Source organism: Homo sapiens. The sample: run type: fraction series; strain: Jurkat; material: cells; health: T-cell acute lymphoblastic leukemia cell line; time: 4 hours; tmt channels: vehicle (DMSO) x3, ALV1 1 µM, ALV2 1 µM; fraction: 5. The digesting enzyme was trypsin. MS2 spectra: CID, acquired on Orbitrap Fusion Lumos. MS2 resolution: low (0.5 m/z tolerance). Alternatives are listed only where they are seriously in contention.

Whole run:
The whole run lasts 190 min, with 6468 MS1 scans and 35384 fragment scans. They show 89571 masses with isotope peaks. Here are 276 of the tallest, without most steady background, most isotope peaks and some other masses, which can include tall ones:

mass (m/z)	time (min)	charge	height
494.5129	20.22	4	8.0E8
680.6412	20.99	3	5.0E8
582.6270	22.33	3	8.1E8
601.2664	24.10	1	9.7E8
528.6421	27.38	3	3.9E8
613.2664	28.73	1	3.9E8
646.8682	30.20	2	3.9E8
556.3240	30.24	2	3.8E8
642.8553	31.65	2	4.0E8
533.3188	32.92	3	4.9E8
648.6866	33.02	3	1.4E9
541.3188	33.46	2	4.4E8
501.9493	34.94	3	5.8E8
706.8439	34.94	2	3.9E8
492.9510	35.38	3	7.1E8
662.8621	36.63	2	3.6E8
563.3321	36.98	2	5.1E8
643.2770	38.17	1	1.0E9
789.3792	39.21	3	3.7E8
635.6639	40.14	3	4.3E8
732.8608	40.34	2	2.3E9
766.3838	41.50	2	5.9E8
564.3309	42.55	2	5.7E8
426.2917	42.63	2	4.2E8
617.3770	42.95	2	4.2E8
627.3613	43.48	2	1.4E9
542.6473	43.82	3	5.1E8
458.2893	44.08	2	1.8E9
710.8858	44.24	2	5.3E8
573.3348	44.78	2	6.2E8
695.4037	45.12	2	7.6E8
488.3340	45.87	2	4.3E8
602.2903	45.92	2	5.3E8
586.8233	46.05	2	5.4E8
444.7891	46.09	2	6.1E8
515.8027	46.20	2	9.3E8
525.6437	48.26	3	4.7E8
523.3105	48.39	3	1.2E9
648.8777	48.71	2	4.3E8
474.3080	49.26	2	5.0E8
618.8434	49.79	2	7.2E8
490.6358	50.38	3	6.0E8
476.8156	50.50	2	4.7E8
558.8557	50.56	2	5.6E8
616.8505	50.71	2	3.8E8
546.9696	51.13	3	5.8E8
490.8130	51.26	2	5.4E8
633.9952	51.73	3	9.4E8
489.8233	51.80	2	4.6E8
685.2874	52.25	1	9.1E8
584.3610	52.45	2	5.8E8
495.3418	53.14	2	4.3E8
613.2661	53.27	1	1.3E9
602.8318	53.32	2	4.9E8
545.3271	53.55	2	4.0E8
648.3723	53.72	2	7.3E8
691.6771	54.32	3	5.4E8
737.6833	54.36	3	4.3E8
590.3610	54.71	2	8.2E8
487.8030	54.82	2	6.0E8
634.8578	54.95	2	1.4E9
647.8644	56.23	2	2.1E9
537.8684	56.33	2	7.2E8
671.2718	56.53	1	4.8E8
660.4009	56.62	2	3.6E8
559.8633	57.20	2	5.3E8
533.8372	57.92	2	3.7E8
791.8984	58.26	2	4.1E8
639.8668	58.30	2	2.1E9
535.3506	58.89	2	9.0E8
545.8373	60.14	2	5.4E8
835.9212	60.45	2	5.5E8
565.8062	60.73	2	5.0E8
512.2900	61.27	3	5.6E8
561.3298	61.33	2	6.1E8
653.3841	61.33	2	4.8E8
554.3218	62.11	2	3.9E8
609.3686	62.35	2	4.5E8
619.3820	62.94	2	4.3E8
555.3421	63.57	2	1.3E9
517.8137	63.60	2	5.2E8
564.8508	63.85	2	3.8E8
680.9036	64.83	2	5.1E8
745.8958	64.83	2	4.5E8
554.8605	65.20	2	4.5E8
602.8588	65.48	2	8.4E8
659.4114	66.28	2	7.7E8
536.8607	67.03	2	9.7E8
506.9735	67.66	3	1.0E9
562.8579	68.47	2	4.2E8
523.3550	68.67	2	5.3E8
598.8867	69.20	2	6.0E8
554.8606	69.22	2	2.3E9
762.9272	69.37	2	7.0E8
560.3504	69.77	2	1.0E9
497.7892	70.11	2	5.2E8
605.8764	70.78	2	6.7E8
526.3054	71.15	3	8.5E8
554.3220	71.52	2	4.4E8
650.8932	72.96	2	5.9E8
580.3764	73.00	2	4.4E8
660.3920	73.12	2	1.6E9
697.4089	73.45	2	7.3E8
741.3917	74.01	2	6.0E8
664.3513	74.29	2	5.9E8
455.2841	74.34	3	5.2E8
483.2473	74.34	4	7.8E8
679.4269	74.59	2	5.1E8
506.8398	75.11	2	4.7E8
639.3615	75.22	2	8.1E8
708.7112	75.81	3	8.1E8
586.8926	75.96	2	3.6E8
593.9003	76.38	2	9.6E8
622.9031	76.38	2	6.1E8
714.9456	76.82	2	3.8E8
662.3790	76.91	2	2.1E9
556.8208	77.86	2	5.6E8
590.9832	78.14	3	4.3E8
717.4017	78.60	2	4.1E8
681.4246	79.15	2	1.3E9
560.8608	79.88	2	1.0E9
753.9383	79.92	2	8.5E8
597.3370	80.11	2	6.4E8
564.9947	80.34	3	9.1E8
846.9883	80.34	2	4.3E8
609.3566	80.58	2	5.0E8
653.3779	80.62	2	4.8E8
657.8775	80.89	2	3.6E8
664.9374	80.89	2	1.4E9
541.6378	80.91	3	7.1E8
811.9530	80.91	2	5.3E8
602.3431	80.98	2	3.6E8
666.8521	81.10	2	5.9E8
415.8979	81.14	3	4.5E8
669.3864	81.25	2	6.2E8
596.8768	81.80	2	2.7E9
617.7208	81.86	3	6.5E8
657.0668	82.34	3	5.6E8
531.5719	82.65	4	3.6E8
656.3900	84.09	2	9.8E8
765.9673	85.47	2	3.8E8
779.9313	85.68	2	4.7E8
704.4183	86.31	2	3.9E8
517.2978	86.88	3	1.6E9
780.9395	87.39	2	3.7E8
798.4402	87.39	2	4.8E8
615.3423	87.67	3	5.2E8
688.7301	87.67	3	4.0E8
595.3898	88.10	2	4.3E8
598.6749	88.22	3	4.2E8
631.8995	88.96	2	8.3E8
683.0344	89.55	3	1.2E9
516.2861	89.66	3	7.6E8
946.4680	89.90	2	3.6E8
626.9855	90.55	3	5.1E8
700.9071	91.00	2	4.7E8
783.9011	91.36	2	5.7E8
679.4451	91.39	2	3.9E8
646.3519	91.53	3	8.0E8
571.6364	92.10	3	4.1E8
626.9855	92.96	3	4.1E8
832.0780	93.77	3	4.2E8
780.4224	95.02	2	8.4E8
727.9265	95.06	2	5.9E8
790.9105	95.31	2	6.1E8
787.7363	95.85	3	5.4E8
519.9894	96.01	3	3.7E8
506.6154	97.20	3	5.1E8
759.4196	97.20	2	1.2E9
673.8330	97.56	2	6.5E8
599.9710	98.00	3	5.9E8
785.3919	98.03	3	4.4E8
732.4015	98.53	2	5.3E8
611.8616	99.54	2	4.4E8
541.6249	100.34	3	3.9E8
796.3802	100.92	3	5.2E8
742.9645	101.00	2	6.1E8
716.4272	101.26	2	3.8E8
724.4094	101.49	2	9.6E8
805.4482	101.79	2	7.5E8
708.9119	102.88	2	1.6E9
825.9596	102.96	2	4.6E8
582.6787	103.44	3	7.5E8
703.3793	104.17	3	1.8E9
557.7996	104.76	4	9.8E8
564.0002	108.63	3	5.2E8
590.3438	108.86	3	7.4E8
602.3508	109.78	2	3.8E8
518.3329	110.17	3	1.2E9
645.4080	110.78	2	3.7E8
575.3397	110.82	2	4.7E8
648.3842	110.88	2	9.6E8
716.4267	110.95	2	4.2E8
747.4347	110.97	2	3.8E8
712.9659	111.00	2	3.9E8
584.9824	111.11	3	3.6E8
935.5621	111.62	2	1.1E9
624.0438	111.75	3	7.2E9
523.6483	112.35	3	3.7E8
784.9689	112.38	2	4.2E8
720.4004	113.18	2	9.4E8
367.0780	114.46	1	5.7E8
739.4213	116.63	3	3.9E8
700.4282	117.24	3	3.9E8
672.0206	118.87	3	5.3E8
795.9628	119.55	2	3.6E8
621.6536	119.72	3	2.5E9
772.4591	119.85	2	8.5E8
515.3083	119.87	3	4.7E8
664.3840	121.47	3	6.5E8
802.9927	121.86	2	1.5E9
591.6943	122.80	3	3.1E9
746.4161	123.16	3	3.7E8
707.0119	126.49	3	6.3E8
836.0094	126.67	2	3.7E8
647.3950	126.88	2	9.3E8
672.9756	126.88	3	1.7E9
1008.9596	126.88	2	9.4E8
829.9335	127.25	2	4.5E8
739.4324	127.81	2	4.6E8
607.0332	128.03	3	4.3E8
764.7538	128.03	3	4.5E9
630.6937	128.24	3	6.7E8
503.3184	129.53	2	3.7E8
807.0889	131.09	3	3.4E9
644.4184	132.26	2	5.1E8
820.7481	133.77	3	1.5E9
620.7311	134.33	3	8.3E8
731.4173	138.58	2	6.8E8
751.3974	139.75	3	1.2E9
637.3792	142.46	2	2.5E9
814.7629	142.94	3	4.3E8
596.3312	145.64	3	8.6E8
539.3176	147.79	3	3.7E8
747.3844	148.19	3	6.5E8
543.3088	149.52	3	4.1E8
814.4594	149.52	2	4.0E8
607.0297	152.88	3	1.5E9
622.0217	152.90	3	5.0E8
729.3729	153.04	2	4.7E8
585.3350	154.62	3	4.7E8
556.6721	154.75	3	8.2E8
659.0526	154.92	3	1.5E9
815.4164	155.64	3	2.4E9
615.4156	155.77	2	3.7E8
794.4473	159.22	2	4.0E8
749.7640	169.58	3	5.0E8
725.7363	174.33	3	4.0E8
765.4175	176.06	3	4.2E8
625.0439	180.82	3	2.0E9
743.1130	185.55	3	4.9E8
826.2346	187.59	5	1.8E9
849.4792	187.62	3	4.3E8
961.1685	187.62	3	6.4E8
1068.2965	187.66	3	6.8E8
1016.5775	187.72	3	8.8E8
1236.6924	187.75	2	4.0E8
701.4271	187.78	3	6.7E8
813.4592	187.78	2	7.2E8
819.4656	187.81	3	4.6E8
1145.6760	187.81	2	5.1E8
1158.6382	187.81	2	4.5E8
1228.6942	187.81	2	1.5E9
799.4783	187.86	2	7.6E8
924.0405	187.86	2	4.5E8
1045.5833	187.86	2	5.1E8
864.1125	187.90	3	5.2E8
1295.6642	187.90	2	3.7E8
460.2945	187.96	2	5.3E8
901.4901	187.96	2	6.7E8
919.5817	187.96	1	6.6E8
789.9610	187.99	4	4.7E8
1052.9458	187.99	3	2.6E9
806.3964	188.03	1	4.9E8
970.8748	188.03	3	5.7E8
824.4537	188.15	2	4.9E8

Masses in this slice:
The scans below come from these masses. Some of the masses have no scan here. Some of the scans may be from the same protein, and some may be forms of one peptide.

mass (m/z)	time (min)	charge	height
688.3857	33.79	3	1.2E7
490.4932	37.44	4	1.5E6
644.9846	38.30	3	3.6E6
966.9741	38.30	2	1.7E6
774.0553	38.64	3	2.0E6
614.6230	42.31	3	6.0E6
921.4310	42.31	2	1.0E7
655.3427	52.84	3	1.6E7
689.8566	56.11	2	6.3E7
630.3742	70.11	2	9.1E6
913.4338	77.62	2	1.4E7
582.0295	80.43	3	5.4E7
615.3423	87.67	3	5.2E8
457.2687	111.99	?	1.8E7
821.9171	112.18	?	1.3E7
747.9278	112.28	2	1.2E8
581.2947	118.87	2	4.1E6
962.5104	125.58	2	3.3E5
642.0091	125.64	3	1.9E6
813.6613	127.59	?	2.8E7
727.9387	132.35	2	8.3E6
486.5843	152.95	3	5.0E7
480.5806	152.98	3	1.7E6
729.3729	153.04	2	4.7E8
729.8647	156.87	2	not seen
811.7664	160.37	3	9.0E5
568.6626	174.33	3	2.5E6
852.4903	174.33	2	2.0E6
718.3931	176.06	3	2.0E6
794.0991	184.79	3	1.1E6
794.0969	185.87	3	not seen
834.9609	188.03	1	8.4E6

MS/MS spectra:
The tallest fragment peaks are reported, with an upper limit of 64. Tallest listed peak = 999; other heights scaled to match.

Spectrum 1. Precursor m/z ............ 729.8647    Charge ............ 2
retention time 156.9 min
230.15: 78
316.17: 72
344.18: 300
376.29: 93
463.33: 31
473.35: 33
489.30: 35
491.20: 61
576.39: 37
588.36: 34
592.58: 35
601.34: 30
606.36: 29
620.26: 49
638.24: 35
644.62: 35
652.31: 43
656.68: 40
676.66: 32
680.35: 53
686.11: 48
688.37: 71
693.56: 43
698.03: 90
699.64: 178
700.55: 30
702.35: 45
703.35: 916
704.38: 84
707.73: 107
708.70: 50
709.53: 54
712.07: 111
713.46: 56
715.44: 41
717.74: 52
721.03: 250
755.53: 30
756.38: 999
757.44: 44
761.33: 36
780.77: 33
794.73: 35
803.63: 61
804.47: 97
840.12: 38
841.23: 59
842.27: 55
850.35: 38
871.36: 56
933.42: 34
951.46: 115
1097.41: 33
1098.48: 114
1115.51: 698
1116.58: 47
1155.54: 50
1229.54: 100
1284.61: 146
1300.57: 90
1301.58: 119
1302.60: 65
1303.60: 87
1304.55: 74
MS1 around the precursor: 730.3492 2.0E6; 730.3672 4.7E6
Assignment: [TMT6plex]-NPFDTFFGQ[Deamidated]R 99%
Marked peaks: a1 at 316.17 | b1 at 344.18 | y4-NH3 at 491.20 | b3 at 588.36 | y5-NH3 at 638.24 | b4 at 703.35 | b4 iso1 at 704.38 | precursor-H2O²⁺ at 721.03 | y6 at 756.38 | y6 iso1 at 757.44 | b5 at 804.47 | y7 at 871.36 | b6-H2O at 933.42 | b6 at 951.46 | y9-H2O at 1097.41 | b7 or y9-NH3 at 1098.48 | y9 at 1115.51 | y9 iso1 at 1116.58 | b8 at 1155.54 | b9 at 1284.61

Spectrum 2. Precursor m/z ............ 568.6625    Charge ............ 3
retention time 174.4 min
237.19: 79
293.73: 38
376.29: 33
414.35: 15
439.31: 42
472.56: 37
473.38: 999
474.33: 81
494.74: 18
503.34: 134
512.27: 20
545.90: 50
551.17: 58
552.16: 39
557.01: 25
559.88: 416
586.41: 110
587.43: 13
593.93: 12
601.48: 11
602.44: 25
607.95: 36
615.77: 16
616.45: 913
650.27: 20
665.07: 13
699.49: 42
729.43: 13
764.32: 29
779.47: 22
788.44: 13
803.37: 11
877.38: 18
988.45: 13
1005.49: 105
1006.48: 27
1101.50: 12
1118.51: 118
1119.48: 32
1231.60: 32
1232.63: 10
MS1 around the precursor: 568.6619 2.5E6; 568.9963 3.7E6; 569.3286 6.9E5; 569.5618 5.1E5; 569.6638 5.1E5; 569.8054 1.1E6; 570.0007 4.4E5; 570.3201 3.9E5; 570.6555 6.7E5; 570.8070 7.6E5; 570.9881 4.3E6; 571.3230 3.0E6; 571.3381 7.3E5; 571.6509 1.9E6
Assignment: NM[Oxidation]LQFNLQILPK[TMT6plex] 99%
Marked peaks: y2²⁺ at 237.19 | y3²⁺ at 293.73 | y1 at 376.29 | b7²⁺ at 439.31 | y2 at 473.38 | y2 iso1 at 474.33 | b8²⁺ or b4 at 503.34 | b9²⁺ at 559.88 | y3 at 586.41 | y3 iso1 at 587.43 | b10²⁺ at 616.45 | b5 at 650.27 | y4 at 699.49 | b6 at 764.32 | b7 at 877.38 | b8 at 1005.49 | b8 iso1 at 1006.48 | b9 at 1118.51 | b9 iso1 at 1119.48 | b10 at 1231.60 | b10 iso1 at 1232.63

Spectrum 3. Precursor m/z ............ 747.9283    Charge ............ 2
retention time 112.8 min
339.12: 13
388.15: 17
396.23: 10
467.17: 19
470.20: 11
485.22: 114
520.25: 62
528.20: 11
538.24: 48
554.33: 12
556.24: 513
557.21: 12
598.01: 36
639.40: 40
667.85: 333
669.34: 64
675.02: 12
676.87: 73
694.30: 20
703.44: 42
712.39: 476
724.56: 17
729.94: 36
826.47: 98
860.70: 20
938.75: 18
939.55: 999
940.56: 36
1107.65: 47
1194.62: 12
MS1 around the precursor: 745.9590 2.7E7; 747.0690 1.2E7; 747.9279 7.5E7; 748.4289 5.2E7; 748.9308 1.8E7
Assignment: no reliable match

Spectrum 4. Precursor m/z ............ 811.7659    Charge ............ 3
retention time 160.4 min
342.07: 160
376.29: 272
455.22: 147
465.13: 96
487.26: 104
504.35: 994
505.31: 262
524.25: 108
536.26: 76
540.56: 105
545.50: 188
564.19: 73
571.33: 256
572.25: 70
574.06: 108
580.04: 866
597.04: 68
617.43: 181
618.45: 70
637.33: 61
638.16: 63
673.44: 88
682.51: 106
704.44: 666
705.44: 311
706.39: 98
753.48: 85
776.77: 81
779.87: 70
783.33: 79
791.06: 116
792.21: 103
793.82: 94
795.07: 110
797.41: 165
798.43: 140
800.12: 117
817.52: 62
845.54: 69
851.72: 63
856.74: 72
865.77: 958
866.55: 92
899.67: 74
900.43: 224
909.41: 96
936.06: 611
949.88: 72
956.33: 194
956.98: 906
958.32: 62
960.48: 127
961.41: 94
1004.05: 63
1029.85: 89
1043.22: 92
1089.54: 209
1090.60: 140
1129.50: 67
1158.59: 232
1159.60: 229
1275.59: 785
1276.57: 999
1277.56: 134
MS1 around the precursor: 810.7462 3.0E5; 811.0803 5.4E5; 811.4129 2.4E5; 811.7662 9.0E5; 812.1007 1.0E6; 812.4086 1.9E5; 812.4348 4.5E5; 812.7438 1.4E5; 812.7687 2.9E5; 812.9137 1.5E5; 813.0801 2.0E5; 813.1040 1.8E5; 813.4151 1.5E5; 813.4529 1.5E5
Assignment: [TMT6plex]-IDLPEYQ[Deamidated]GEPDEISIQK[TMT6plex] 95%
Marked peaks: y1 at 376.29 | y2-NH3 at 487.26 | y2 at 504.35 | y2 iso1 at 505.31 | b3 at 571.33 | b3 iso1 at 572.25 | b8²⁺ at 574.06 | y8²⁺ at 580.04 | y3 at 617.43 | y3 iso1 at 618.45 | b9²⁺ at 638.16 | y4 at 704.44 | y4 iso1 at 705.44 | b5 at 797.41 | y5 at 817.52 | b13²⁺ at 865.77 | b14²⁺ at 909.41 | b6 at 960.48 | b6 iso1 at 961.41 | b7 at 1089.54 | b7 iso1 at 1090.60 | b8-NH3 at 1129.50 | y8 at 1158.59 | b9 at 1275.59

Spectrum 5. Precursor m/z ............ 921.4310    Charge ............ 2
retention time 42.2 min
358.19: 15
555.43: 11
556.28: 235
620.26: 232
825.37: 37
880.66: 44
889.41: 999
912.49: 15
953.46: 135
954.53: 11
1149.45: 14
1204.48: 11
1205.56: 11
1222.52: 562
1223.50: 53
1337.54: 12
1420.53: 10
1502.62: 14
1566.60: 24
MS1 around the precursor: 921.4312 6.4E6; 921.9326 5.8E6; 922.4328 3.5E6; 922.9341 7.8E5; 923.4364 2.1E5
Assignment: [TMT6plex]-QM[Oxidation]DPGDFINSSETR 90%
Marked peaks: b1 at 358.19 | b3 at 620.26 | b6 at 889.41 | y8 at 953.46 | y8 iso1 at 954.53 | b8 at 1149.45 | y11-H2O at 1204.48 | y11 at 1222.52 | y11 iso1 at 1223.50 | y12 at 1337.54 | b12 at 1566.60

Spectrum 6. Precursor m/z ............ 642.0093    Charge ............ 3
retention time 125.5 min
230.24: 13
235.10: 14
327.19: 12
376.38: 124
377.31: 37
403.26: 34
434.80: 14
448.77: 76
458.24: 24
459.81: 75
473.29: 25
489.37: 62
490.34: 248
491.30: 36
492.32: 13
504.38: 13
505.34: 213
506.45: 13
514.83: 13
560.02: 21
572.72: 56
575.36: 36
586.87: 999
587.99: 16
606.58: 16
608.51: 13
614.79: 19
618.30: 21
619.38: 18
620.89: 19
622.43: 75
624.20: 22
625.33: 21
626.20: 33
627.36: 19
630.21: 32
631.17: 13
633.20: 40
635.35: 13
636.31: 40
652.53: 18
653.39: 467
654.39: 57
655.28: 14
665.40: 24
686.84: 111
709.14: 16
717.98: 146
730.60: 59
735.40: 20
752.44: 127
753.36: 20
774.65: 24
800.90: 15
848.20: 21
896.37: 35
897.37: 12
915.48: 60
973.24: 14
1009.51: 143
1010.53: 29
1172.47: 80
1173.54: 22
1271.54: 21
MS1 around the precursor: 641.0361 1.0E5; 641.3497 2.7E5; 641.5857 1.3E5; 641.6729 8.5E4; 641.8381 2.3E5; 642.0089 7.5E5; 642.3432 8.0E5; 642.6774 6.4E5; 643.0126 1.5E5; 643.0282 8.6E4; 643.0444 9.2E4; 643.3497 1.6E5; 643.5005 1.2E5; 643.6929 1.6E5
Assignment: [TMT6plex]-VYM[Oxidation]PC[Carbamidomethyl]LYVYNK[TMT6plex] 99%
Marked peaks: y1 at 376.38 | y1 iso1 at 377.31 | b5²⁺ at 448.77 | y5²⁺ at 458.24 | y2-NH3 at 473.29 | y2 at 490.34 | y2 iso1 at 491.30 | b6²⁺ at 505.34 | b7²⁺ at 586.87 | y3 at 653.39 | y3 iso1 at 654.39 | b9²⁺ at 717.98 | y4 at 752.44 | y4 iso1 at 753.36 | b5 at 896.37 | b5 iso1 at 897.37 | y5 at 915.48 | b6 at 1009.51 | b6 iso1 at 1010.53 | b7 at 1172.47 | b7 iso1 at 1173.54 | b8 at 1271.54

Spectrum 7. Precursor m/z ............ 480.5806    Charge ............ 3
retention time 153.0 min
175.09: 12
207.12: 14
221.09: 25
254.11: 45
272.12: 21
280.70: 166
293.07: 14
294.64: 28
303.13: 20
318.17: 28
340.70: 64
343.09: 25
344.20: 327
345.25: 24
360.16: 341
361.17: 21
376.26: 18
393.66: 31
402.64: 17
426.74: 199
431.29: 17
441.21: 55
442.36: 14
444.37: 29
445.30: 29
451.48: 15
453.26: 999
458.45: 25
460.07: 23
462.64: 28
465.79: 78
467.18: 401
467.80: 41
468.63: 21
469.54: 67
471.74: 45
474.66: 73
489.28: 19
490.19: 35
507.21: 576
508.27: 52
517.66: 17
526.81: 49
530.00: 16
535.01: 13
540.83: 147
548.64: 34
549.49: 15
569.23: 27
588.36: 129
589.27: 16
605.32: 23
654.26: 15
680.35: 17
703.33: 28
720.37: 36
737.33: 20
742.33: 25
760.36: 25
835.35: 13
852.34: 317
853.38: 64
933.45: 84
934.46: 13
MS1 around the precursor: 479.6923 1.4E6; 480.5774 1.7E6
Compared with scan 1, the neutral mass is about 18.99 Da lighter. Shared peaks include that scan's b1, b3 and b4. Moved by the same mass: that scan's y6 to 737.33, y7 to 852.34.
Assignment: [TMT6plex]-NPFDT[Dehydrated]FFGQR 85%
Marked peaks: y4²⁺ at 254.11 | y3-NH3 at 343.09 | b1 at 344.20 | y3 at 360.16 | y3 iso1 at 361.17 | b5²⁺ at 393.66 | y7²⁺ at 426.74 | b2 at 441.21 | b2 iso1 at 442.36 | b6²⁺ at 467.18 | y4-NH3 at 490.19 | y4 at 507.21 | y4 iso1 at 508.27 | b7²⁺ at 540.83 | y9²⁺ at 548.64 | b8²⁺ at 569.23 | b3 at 588.36 | b3 iso1 at 589.27 | y5 at 654.26 | b4 at 703.33 | y6 at 737.33 | y7 at 852.34 | y7 iso1 at 853.38 | b6 at 933.45 | b6 iso1 at 934.46

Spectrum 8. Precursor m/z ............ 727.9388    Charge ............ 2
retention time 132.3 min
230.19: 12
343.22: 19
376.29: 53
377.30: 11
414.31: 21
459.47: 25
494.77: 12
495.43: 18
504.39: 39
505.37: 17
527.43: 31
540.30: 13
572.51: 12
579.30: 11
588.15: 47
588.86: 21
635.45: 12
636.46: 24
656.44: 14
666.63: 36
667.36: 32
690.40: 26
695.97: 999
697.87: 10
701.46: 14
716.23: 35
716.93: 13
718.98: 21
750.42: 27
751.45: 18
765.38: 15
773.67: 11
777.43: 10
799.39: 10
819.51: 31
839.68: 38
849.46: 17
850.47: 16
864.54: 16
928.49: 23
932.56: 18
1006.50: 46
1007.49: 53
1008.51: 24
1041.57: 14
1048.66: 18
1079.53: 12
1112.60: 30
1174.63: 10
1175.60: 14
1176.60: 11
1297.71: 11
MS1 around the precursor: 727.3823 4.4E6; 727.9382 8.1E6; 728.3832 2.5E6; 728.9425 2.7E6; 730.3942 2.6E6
Assignment: [TMT6plex]-IALYELM[Oxidation]K[TMT6plex] 90%
Marked peaks: y1 at 376.29 | y1 iso1 at 377.30 | b2 at 414.31 | b3 at 527.43 | y3 at 636.46 | b4 at 690.40 | precursor-H2O²⁺ at 718.98 | b5 at 819.51 | y5 at 928.49 | b6 at 932.56 | y7 at 1112.60

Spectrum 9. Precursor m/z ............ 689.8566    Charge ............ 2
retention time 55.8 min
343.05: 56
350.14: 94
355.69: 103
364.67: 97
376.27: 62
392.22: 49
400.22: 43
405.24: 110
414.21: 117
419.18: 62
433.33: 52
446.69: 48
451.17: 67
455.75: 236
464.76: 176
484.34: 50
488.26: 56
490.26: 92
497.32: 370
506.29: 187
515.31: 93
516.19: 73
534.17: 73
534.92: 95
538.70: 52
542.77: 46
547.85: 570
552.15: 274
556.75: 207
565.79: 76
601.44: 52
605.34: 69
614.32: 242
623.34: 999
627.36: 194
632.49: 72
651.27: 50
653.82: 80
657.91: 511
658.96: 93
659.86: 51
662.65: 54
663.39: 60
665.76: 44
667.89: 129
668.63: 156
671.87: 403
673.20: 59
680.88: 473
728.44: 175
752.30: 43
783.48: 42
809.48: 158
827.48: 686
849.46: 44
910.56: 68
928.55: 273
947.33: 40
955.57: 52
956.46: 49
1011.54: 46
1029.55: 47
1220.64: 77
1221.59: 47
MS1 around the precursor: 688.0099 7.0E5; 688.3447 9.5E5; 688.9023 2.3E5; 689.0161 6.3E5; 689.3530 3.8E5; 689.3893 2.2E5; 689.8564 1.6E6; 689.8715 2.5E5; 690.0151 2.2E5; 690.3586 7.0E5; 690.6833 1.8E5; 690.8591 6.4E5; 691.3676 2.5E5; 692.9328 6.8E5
Assignment: [TMT6plex]-IFHTVTTTDD 99%
Marked peaks: y3 at 350.14 | b5²⁺ at 414.21 | y4 at 451.17 | b6²⁺ at 464.76 | b2 at 490.26 | b7²⁺ at 515.31 | y5-H2O at 534.17 | y5 at 552.15 | b9²⁺ at 623.34 | b3 at 627.36 | y6 at 651.27 | precursor-H2O²⁺ at 680.88 | b4 at 728.44 | y7 at 752.30 | b5-H2O at 809.48 | b5 at 827.48 | b6-H2O at 910.56 | b6 at 928.55 | b7-H2O at 1011.54 | b7 at 1029.55

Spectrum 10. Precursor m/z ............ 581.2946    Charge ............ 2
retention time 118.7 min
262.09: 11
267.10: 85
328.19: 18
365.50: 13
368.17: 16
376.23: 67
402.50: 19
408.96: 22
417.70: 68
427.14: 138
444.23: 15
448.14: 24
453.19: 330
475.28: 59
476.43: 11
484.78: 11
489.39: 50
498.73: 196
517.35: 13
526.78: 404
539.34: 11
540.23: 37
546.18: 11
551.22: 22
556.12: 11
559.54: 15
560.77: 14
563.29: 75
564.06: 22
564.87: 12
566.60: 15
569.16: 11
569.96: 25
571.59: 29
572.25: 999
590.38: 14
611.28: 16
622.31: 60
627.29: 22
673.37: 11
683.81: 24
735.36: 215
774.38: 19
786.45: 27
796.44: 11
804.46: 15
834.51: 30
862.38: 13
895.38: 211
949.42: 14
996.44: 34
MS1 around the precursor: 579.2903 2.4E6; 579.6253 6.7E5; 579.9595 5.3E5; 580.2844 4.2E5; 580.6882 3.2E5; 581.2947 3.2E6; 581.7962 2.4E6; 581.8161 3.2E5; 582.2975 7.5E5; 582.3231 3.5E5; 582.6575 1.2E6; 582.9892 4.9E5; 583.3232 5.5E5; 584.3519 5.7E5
Assignment: [TMT6plex]-SAYALC[Carbamidomethyl]TF 99%
Marked peaks: y2 at 267.10 | y3 at 427.14 | y4 at 540.23 | b3 at 551.22 | precursor-H2O²⁺ at 572.25 | b4 at 622.31 | b5 at 735.36 | b6 at 895.38 | b7 at 996.44

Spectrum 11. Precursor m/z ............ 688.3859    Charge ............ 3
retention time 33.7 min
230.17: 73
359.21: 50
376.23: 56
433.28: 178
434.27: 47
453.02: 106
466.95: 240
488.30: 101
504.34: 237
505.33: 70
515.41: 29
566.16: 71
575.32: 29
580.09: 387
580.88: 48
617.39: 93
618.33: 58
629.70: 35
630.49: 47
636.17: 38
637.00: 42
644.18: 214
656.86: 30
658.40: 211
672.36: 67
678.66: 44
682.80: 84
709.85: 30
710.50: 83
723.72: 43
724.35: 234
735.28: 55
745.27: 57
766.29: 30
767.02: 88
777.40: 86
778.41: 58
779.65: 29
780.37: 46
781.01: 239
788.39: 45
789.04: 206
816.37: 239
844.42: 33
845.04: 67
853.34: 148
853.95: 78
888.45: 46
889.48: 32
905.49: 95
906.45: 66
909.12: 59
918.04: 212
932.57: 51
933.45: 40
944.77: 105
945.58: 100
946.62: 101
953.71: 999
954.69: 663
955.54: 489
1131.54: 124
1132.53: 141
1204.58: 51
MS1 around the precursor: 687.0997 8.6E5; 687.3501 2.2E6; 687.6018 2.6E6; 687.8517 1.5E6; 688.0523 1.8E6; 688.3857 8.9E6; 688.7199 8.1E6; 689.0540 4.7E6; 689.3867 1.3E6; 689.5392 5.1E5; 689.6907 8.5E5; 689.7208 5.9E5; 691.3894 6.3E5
Assignment: [TMT6plex]-EESK[TMT6plex]PEQC[Carbamidomethyl]LAGK[TMT6plex] 99%
Marked peaks: y1 at 376.23 | y2 at 433.28 | y2 iso1 at 434.27 | b4²⁺ at 466.95 | b2 at 488.30 | y3 at 504.34 | y3 iso1 at 505.33 | b5²⁺ at 515.41 | b3 at 575.32 | b6²⁺ at 580.09 | y4 at 617.39 | b7²⁺ at 644.18 | b8²⁺ at 724.35 | y5 at 777.40 | b9²⁺ at 780.37 | y10²⁺ at 788.39 | b10²⁺ at 816.37 | y11²⁺ at 853.34 | y6-NH3 at 888.45 | y6-NH3 iso1 at 889.48 | y6 at 905.49 | y6 iso1 at 906.45 | b4 at 932.57 | y8 at 1131.54

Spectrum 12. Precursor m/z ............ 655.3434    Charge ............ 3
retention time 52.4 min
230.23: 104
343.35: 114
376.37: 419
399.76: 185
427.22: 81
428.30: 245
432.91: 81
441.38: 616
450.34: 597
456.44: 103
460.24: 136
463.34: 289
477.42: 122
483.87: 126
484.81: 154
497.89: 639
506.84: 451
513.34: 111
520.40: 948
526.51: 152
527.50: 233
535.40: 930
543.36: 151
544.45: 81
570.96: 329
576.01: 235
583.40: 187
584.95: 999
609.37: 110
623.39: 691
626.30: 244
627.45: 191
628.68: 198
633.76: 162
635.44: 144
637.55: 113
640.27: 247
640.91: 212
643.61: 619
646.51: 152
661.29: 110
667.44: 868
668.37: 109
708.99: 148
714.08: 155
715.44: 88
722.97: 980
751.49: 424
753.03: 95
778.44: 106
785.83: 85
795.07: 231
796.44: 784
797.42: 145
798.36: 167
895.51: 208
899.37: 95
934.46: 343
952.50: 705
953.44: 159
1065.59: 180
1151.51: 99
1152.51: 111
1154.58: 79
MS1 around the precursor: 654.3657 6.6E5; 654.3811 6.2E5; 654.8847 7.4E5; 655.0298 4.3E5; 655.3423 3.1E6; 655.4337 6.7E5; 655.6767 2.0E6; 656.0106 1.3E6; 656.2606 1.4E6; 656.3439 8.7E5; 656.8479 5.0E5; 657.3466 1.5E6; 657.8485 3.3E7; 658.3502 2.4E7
Assignment: [TMT6plex]-DDSNHTIGVEFGSK[TMT6plex] 99%
Marked peaks: y1 at 376.37 | b5²⁺ at 399.76 | b6²⁺ at 450.34 | b2 at 460.24 | y2 at 463.34 | b7-H2O²⁺ at 497.89 | b7²⁺ at 506.84 | y3 at 520.40 | b8-H2O²⁺ at 526.51 | b8²⁺ at 535.40 | b9-H2O²⁺ at 576.01 | b9²⁺ at 584.95 | b4 at 661.29 | y4 at 667.44 | y4 iso1 at 668.37 | b11-H2O²⁺ at 714.08 | b11²⁺ at 722.97 | b12²⁺ at 751.49 | y12²⁺ at 753.03 | y5-H2O at 778.44 | b13²⁺ at 795.07 | y5 at 796.44 | y5 iso1 at 797.42 | b5 at 798.36 | y6 at 895.51 | b6 at 899.37 | y7 at 952.50 | y7 iso1 at 953.44 | y8 at 1065.59

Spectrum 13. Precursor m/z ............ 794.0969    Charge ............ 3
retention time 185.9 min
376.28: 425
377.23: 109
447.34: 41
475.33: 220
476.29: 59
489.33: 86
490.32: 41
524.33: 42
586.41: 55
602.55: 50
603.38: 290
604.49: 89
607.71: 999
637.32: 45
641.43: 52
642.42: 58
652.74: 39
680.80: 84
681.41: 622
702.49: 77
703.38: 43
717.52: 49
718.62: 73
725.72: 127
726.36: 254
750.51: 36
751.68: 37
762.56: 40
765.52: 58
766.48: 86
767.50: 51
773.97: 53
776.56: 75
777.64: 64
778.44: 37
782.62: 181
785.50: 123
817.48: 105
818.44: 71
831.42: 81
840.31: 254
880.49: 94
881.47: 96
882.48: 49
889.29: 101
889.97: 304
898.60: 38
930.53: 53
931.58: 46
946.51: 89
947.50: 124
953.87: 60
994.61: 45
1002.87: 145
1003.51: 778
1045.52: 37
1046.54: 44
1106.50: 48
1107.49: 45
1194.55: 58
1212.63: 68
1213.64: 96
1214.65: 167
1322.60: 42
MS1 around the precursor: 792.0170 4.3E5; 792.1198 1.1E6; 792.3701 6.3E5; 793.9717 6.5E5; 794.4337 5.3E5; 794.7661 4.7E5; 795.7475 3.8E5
Assignment: [TMT6plex]-FFLQ[Deamidated]DPQSQELDVQVK[TMT6plex] 45%; else [TMT6plex]-FFLQDPQ[Deamidated]SQELDVQVK[TMT6plex] 40%; else [TMT6plex]-FFLQDPQSQ[Deamidated]ELDVQVK[TMT6plex] 10%
Marked peaks (best match): y1 at 376.28 | y2 at 475.33 | y2 iso1 at 476.29 | b2 at 524.33 | y3-NH3 at 586.41 | y3 at 603.38 | y3 iso1 at 604.49 | b3 at 637.32 | y4 at 702.49 | y4 iso1 at 703.38 | b10²⁺ at 725.72 | y11²⁺ at 750.51 | b4 at 766.48 | b4 iso1 at 767.50 | b11²⁺ at 782.62 | y5 at 817.48 | y5 iso1 at 818.44 | b12²⁺ at 840.31 | b13-H2O²⁺ at 880.49 | b5 at 881.47 | b5 iso1 at 882.48 | b13²⁺ at 889.29 | y6 at 930.53 | b15²⁺ or y15²⁺ at 1002.87 | b7 at 1106.50

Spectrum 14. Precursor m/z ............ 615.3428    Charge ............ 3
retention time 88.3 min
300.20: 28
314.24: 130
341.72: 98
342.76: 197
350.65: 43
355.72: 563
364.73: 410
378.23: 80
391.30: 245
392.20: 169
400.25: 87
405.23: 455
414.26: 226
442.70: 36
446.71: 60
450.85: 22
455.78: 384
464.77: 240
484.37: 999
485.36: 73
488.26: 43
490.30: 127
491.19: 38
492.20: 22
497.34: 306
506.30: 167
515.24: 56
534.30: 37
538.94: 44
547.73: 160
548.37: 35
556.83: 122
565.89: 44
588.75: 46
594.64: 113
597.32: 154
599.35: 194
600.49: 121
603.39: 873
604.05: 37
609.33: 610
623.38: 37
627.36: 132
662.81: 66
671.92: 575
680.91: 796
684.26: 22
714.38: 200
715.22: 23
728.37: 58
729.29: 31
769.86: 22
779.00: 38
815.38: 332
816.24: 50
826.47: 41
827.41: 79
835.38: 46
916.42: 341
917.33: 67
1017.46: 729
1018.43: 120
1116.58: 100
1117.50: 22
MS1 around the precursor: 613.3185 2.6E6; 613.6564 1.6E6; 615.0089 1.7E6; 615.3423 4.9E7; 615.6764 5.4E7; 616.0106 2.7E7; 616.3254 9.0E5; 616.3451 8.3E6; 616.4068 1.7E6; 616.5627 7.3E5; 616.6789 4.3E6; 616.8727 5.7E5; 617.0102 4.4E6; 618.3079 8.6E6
Compared with scan 9, the neutral mass is about 465.31 Da heavier. Shared peaks include scan 9's b2, b3, b4, b5, b5²⁺, b6²⁺, b7²⁺ and b9²⁺. Shifted by that mass: that scan's y3 to 815.38 (y7 here), y4 to 916.42 (y8 here), y5 to 1017.46 (y9 here), y6 to 1116.58 (y10 here).
Assignment: [TMT6plex]-IFHTVTTTDDPVIR 99%
Marked peaks: y5²⁺ at 300.20 | b3²⁺ at 314.24 | b4²⁺ at 364.73 | b5²⁺ at 414.26 | b6²⁺ at 464.77 | y4 at 484.37 | y4 iso1 at 485.36 | b2 at 490.30 | b2 iso1 at 491.19 | b7-H2O²⁺ at 506.30 | b7²⁺ at 515.24 | b8-H2O²⁺ at 556.83 | b8²⁺ at 565.89 | y5 at 599.35 | b9²⁺ at 623.38 | b3 at 627.36 | b10-H2O²⁺ at 671.92 | b10²⁺ at 680.91 | y6 at 714.38 | y6 iso1 at 715.22 | b4 at 728.37 | b12-H2O²⁺ at 769.86 | b12²⁺ at 779.00 | y7 at 815.38 | y7 iso1 at 816.24 | b13-H2O²⁺ at 826.47 | b5 at 827.41 | b13²⁺ at 835.38 | y8 at 916.42 | y8 iso1 at 917.33 | y9 at 1017.46 | y9 iso1 at 1018.43 | y10 at 1116.58 | y10 iso1 at 1117.50

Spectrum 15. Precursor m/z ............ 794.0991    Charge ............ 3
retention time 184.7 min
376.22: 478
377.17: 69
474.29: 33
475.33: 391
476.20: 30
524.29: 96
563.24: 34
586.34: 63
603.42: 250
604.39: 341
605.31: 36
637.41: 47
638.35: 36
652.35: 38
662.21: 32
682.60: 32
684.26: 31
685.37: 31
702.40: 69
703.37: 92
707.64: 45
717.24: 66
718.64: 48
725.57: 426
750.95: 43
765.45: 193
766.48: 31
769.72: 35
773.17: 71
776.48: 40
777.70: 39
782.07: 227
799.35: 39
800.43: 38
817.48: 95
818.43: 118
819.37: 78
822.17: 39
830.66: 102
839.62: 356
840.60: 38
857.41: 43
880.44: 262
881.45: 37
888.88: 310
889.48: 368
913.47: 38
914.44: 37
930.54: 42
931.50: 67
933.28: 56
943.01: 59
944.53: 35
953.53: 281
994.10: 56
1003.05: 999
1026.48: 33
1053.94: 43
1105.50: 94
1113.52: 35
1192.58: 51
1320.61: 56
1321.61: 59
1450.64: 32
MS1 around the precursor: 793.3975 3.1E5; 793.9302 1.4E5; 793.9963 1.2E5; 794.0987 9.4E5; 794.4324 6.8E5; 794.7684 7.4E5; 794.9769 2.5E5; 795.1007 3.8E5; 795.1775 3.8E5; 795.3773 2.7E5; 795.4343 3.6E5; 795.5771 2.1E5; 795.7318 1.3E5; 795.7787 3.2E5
Assignment: [TMT6plex]-FFLQDPQSQELDVQ[Deamidated]VK[TMT6plex] 55%; else [TMT6plex]-FFLQDPQSQ[Deamidated]ELDVQVK[TMT6plex] 40%
Marked peaks (best match): y1 at 376.22 | y2 at 475.33 | y2 iso1 at 476.20 | b2 at 524.29 | y3 at 604.39 | y3 iso1 at 605.31 | b3 at 637.41 | y10²⁺ at 702.40 | y4 at 703.37 | b10²⁺ at 725.57 | y11²⁺ at 750.95 | b4 at 765.45 | b4 iso1 at 766.48 | b11²⁺ at 782.07 | y5 at 818.43 | y5 iso1 at 819.37 | b12-H2O²⁺ at 830.66 | b12²⁺ at 839.62 | b5 at 880.44 | b5 iso1 at 881.45 | b13²⁺ at 888.88 | y6-H2O at 913.47 | y6 at 931.50 | b14²⁺ at 953.53 | b7 at 1105.50 | b8 at 1192.58 | b9 at 1320.61

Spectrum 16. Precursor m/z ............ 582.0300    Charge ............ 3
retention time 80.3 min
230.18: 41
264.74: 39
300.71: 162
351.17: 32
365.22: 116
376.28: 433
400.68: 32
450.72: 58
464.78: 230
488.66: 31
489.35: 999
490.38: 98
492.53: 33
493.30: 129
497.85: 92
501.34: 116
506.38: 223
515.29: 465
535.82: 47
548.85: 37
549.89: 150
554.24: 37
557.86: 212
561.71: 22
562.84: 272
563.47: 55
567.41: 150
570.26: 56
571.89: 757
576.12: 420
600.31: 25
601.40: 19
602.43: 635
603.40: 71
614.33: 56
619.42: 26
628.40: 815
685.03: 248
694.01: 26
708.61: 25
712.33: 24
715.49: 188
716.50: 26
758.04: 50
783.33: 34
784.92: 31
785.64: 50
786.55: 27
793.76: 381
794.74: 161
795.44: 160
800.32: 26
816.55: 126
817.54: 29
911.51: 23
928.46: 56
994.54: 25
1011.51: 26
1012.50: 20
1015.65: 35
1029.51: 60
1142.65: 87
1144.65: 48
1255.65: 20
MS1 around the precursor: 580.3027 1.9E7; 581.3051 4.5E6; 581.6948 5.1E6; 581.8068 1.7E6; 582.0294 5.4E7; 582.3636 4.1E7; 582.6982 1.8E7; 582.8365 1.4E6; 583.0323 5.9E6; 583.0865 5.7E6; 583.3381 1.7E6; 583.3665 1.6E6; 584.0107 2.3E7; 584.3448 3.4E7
Assignment: [TMT6plex]-VRDEAQTLILK[TMT6plex] 99%
Marked peaks: b3²⁺ at 300.71 | b4²⁺ at 365.22 | y1 at 376.28 | b5²⁺ at 400.68 | b6²⁺ at 464.78 | y2 at 489.35 | y2 iso1 at 490.38 | b7-H2O²⁺ at 506.38 | b7²⁺ at 515.29 | b8-H2O²⁺ at 562.84 | b8²⁺ at 571.89 | precursor-H2O³⁺ at 576.12 | b3 at 600.31 | y3 at 602.43 | y3 iso1 at 603.40 | b9-H2O²⁺ at 619.42 | b9²⁺ at 628.40 | b10²⁺ at 685.03 | y10²⁺ at 708.61 | b4-NH3 at 712.33 | y4 at 715.49 | y4 iso1 at 716.50 | b5 at 800.32 | y5 at 816.55 | y5 iso1 at 817.54 | b6-NH3 at 911.51 | b6 at 928.46 | b7-H2O at 1011.51 | y7 at 1015.65 | b7 at 1029.51 | b8 at 1142.65 | y8 at 1144.65 | b9 at 1255.65

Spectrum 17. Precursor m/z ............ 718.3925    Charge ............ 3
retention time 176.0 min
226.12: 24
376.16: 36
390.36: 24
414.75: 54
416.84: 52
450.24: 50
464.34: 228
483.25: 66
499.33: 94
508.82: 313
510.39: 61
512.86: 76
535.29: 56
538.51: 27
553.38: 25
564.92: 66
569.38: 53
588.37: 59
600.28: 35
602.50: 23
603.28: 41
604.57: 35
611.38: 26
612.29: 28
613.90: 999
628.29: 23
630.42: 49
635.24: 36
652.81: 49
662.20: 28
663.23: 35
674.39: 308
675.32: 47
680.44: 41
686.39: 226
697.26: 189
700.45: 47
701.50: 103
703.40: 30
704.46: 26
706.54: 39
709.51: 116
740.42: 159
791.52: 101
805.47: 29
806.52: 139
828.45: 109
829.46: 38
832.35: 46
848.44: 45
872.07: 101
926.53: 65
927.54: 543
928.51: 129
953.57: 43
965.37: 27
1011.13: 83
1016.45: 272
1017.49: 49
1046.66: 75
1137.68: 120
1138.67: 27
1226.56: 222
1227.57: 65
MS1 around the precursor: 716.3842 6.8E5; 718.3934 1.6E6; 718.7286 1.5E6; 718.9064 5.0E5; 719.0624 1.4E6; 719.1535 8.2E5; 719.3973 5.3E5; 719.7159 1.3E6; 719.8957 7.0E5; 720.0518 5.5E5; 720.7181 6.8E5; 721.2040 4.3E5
Assignment: [TMT6plex]-YPLAPGVPLPSPQDLM[Oxidation]GR 90%
Marked peaks: b7²⁺ at 464.34 | y9²⁺ at 508.82 | b9²⁺ at 569.38 | b3 at 603.28 | y11²⁺ at 613.90 | y12²⁺ at 663.23 | b4 at 674.39 | b4 iso1 at 675.32 | y14²⁺ at 740.42 | b6 at 828.45 | b6 iso1 at 829.46 | y7 at 832.35 | y17-H2O²⁺ at 872.07 | b7 at 927.54 | b7 iso1 at 928.51 | y9 at 1016.45 | y9 iso1 at 1017.49 | b9 at 1137.68 | b9 iso1 at 1138.67 | y11 at 1226.56 | y11 iso1 at 1227.57

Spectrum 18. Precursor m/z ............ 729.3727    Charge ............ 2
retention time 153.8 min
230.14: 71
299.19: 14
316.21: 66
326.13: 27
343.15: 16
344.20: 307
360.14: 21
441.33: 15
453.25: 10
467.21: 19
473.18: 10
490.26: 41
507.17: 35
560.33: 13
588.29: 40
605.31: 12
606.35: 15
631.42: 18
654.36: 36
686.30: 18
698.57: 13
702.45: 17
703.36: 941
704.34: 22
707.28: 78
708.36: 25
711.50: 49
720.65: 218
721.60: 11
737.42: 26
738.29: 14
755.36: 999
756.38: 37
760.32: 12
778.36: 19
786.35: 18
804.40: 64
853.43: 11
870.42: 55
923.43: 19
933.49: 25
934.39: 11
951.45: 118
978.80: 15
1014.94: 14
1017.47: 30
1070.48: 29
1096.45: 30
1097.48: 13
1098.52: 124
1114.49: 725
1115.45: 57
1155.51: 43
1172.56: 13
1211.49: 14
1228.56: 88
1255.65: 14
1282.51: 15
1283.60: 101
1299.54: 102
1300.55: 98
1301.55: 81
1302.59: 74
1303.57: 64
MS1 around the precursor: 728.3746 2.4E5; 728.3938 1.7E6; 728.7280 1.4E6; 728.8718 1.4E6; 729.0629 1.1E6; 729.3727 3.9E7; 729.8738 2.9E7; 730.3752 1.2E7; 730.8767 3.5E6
Compared with scan 1, this peptide measures about 0.98 Da lighter. Shared peaks include scan 1's b1, b3, b4, b5, b6 and b8.
Assignment: [TMT6plex]-NPFDTFFGQR 99%
Marked peaks: a1 at 316.21 | b1 at 344.20 | y3 at 360.14 | y4-NH3 at 490.26 | y4 at 507.17 | b3 at 588.29 | y5 at 654.36 | b4 at 703.36 | b4 iso1 at 704.34 | precursor-H2O²⁺ at 720.65 | y6-H2O at 737.42 | y6 at 755.36 | y6 iso1 at 756.38 | b5 at 804.40 | y7 at 870.42 | b6-H2O at 933.49 | b6 at 951.45 | y8 at 1017.47 | a7 at 1070.48 | y9-H2O at 1096.45 | b7 at 1098.52 | y9 at 1114.49 | y9 iso1 at 1115.45 | b8 at 1155.51 | b9 at 1283.60

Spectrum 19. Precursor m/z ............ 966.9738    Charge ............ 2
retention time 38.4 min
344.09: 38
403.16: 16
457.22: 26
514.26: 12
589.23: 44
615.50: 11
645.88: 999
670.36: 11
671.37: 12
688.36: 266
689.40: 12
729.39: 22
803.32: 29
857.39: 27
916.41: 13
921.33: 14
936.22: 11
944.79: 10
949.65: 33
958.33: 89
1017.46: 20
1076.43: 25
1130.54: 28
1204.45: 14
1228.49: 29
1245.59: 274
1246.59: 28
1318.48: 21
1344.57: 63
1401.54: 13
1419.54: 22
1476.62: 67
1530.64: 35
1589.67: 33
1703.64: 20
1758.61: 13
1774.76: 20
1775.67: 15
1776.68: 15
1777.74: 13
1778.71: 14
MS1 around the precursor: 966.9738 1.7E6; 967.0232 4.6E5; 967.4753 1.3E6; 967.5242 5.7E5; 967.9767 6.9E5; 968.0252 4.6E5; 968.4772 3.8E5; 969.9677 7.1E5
Assignment: [TMT6plex]-NLGTNQC[Carbamidomethyl]LDVGENNR 99%
Marked peaks: b1 at 344.09 | y3 at 403.16 | b2 at 457.22 | y5 at 589.23 | y6 at 688.36 | y6 iso1 at 689.40 | b5 at 729.39 | y7 at 803.32 | b6 at 857.39 | b7 at 1017.46 | y9 at 1076.43 | b8 at 1130.54 | b9-NH3 at 1228.49 | b9 at 1245.59 | b9 iso1 at 1246.59 | y11 at 1318.48 | b10 at 1344.57 | y12 at 1419.54 | y13 at 1476.62 | b12 at 1530.64 | y14 at 1589.67

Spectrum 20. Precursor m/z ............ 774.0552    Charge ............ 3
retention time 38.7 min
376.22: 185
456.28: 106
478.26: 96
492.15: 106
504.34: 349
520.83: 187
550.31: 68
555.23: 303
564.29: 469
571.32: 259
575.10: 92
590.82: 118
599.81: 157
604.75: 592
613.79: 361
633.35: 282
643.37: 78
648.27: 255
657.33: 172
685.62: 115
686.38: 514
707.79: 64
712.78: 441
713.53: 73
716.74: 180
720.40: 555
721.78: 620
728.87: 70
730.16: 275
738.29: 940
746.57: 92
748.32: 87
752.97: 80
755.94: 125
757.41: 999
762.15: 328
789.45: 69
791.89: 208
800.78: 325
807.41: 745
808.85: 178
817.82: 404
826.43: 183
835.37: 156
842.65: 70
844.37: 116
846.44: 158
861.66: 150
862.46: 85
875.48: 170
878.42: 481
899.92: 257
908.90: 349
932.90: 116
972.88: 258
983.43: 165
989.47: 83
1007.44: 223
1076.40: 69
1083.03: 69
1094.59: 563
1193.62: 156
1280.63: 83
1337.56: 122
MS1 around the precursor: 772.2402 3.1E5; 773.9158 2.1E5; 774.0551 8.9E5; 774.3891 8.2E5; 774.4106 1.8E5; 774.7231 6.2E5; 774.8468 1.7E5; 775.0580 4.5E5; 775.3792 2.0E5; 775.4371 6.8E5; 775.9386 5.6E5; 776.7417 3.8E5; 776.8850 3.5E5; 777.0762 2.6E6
Assignment: unknown

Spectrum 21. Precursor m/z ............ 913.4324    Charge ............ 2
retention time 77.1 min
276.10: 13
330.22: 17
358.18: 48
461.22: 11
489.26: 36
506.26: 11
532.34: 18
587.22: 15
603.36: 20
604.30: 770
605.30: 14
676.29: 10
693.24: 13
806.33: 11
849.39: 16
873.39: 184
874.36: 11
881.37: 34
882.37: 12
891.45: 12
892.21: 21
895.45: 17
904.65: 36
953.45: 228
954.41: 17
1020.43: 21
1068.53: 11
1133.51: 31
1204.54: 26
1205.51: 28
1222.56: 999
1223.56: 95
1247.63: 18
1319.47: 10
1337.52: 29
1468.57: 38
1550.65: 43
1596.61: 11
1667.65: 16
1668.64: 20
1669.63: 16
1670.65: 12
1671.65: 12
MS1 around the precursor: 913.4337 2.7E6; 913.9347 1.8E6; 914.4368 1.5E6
Compared with scan 5, the neutral mass is about 16.00 Da lighter. The peaks in common include scan 5's b1, y8, y11 and y12. Moved by the same mass: that scan's b3 to 604.30, b6 to 873.39, b8 to 1133.51, b12 to 1550.65.
Assignment: [TMT6plex]-QMDPGDFINSSETR 99%
Marked peaks: y2 at 276.10 | a1 at 330.22 | b1 at 358.18 | a2 at 461.22 | b2 at 489.26 | b3-NH3 at 587.22 | b3 at 604.30 | b3 iso1 at 605.30 | b6 at 873.39 | b6 iso1 at 874.36 | precursor-H2O²⁺ at 904.65 | y8 at 953.45 | y8 iso1 at 954.41 | b7 at 1020.43 | b8 at 1133.51 | y11-H2O at 1204.54 | y11-NH3 at 1205.51 | y11 at 1222.56 | y11 iso1 at 1223.56 | y12 at 1337.52 | y13 at 1468.57 | b12 at 1550.65

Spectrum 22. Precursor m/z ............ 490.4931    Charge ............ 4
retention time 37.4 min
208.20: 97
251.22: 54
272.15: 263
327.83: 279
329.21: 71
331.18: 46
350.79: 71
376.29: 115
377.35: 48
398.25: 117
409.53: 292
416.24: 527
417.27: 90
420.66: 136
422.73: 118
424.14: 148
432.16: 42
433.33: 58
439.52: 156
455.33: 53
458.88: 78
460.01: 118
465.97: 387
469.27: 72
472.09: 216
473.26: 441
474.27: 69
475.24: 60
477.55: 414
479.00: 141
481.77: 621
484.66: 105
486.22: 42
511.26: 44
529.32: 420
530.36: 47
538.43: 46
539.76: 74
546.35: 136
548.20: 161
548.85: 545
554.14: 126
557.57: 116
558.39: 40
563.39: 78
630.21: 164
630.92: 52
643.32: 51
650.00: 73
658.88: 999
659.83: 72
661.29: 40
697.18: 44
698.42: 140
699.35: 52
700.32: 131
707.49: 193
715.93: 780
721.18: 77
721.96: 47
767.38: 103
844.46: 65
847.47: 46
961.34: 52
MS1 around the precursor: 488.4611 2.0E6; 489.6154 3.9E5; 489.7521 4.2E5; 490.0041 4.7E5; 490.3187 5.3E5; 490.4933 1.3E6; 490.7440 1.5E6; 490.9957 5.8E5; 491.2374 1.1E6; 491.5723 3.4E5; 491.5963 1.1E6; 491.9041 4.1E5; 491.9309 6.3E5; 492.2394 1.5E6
Assignment: [TMT6plex]-VSINGYDHFC[Carbamidomethyl]QHPR 99%
Marked peaks: y2 at 272.15 | y7³⁺ at 327.83 | b1 at 329.21 | b2-H2O at 398.25 | b2 at 416.24 | b2 iso1 at 417.27 | y9³⁺ at 420.66 | y6²⁺ at 422.73 | y10³⁺ at 439.52 | y11³⁺ at 477.55 | b3-H2O at 511.26 | b3 at 529.32 | b3 iso1 at 530.36 | y8²⁺ at 548.85 | y9²⁺ at 630.21 | b4 at 643.32 | y10²⁺ at 658.88 | b5 at 700.32 | y11²⁺ at 715.93

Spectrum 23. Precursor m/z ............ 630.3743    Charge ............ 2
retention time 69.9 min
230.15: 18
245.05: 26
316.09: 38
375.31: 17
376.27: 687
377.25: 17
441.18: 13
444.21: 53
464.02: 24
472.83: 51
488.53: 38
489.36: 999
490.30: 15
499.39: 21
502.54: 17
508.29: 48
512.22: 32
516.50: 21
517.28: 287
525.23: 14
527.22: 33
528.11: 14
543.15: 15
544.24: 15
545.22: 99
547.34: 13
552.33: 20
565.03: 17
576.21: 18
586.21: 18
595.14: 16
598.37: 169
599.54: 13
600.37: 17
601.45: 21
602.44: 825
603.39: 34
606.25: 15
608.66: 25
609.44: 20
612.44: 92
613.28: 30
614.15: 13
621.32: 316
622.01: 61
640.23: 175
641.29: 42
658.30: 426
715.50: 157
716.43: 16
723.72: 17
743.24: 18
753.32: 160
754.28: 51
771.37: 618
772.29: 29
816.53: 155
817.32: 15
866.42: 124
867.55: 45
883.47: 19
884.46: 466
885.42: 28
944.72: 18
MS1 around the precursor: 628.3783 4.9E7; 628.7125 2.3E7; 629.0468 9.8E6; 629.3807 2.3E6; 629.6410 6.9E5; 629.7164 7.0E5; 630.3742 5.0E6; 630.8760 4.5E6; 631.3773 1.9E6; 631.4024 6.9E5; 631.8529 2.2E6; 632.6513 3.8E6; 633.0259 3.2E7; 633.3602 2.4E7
Relative to scan 16, this peptide measures about 484.33 Da lighter. The peaks in common include scan 16's y1, y2, y3, y4 and y5. Shifted by that mass: scan 16's b5 to 316.09 (b3 here), b6 to 444.21 (b4 here), b7 to 545.22 (b5 here), b8 to 658.30 (b6 here), b9 to 771.37 (b7 here).
Assignment: DEAQTLILK[TMT6plex] 99%
Marked peaks: b2 at 245.05 | b3 at 316.09 | y1 at 376.27 | y1 iso1 at 377.25 | b4 at 444.21 | y6²⁺ at 472.83 | y2 at 489.36 | y2 iso1 at 490.30 | y7²⁺ at 508.29 | a5 at 517.28 | b5-H2O at 527.22 | b5 at 545.22 | y3 at 602.44 | y3 iso1 at 603.39 | precursor-H2O²⁺ at 621.32 | b6-H2O at 640.23 | b6 at 658.30 | y4 at 715.50 | y4 iso1 at 716.43 | b7-H2O at 753.32 | b7 at 771.37 | b7 iso1 at 772.29 | y5 at 816.53 | b8-H2O at 866.42 | b8 at 884.46 | b8 iso1 at 885.42

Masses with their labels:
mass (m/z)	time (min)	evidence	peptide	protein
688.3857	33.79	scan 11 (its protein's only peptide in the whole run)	[TMT6plex]-EESK[TMT6plex]PEQC[Carbamidomethyl]LAGK[TMT6plex]	LPIN1 (rests on one peptide)
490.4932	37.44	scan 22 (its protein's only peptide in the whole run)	[TMT6plex]-VSINGYDHFC[Carbamidomethyl]QHPR	RNF216 (rests on one peptide)
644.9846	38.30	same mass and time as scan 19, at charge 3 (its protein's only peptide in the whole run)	[TMT6plex]-NLGTNQC[Carbamidomethyl]LDVGENNR	GALNT6 (rests on one peptide)
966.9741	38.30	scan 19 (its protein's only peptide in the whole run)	[TMT6plex]-NLGTNQC[Carbamidomethyl]LDVGENNR	GALNT6 (rests on one peptide)
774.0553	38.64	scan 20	unassigned	-
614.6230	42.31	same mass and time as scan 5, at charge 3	[TMT6plex]-QM[Oxidation]DPGDFINSSETR	CLASP2 (or a close relative)
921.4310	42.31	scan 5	[TMT6plex]-QM[Oxidation]DPGDFINSSETR	CLASP2 (or a close relative)
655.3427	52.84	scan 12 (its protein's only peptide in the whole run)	[TMT6plex]-DDSNHTIGVEFGSK[TMT6plex]	RAB4A (rests on one peptide)
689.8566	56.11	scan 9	[TMT6plex]-IFHTVTTTDD	EIF3D
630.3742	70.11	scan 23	DEAQTLILK[TMT6plex]	CLASP2
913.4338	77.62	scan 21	[TMT6plex]-QMDPGDFINSSETR	CLASP2 (or a close relative)
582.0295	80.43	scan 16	[TMT6plex]-VRDEAQTLILK[TMT6plex]	CLASP2
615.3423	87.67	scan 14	[TMT6plex]-IFHTVTTTDDPVIR	EIF3D
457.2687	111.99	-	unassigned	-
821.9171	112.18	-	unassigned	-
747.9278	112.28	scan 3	unassigned	-
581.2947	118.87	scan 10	[TMT6plex]-SAYALC[Carbamidomethyl]TF	ITPA
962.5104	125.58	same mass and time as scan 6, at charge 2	[TMT6plex]-VYM[Oxidation]PC[Carbamidomethyl]LYVYNK[TMT6plex]	DRG2
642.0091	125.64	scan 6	[TMT6plex]-VYM[Oxidation]PC[Carbamidomethyl]LYVYNK[TMT6plex]	DRG2
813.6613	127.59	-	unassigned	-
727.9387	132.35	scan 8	[TMT6plex]-IALYELM[Oxidation]K[TMT6plex]	CLASP2 (or a close relative)
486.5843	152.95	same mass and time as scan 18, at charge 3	[TMT6plex]-NPFDTFFGQR	DNAJB1
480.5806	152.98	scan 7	[TMT6plex]-NPFDT[Dehydrated]FFGQR	DNAJB1
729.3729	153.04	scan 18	[TMT6plex]-NPFDTFFGQR	DNAJB1
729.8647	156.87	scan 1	[TMT6plex]-NPFDTFFGQ[Deamidated]R	DNAJB1
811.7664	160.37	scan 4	[TMT6plex]-IDLPEYQ[Deamidated]GEPDEISIQK[TMT6plex]	ITPA
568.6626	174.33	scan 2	NM[Oxidation]LQFNLQILPK[TMT6plex]	EIF3D
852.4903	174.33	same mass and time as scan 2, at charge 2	NM[Oxidation]LQFNLQILPK[TMT6plex]	EIF3D
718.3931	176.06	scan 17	[TMT6plex]-YPLAPGVPLPSPQDLM[Oxidation]GR	PLCB3
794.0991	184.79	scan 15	[TMT6plex]-FFLQDPQSQELDVQ[Deamidated]VK[TMT6plex] (site uncertain)	ESYT1
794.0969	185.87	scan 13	[TMT6plex]-FFLQ[Deamidated]DPQSQELDVQVK[TMT6plex] (site uncertain)	ESYT1
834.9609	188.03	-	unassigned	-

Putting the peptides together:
- Scans 2, 9 and 14: 3 peptides of Eukaryotic translation initiation factor 3 subunit D (EIF3D, O15371). These scans cover residues 113-124 and 223-236 of its 548 residues.
- Scans 4 and 10: 2 peptides of Inosine triphosphate pyrophosphatase (ITPA, Q9BY32). These scans cover residues 40-56 and 111-118 of its 194 residues.
- Scans 5, 8, 16, 21 and 23: 4 peptides of Isoform 3 of CLIP-associating protein 2 (CLASP2, O75122-3). These scans cover residues 107-117, 1027-1040 and 1300-1307 of its 1515 residues. 2 of the peptides could also come from a close relative.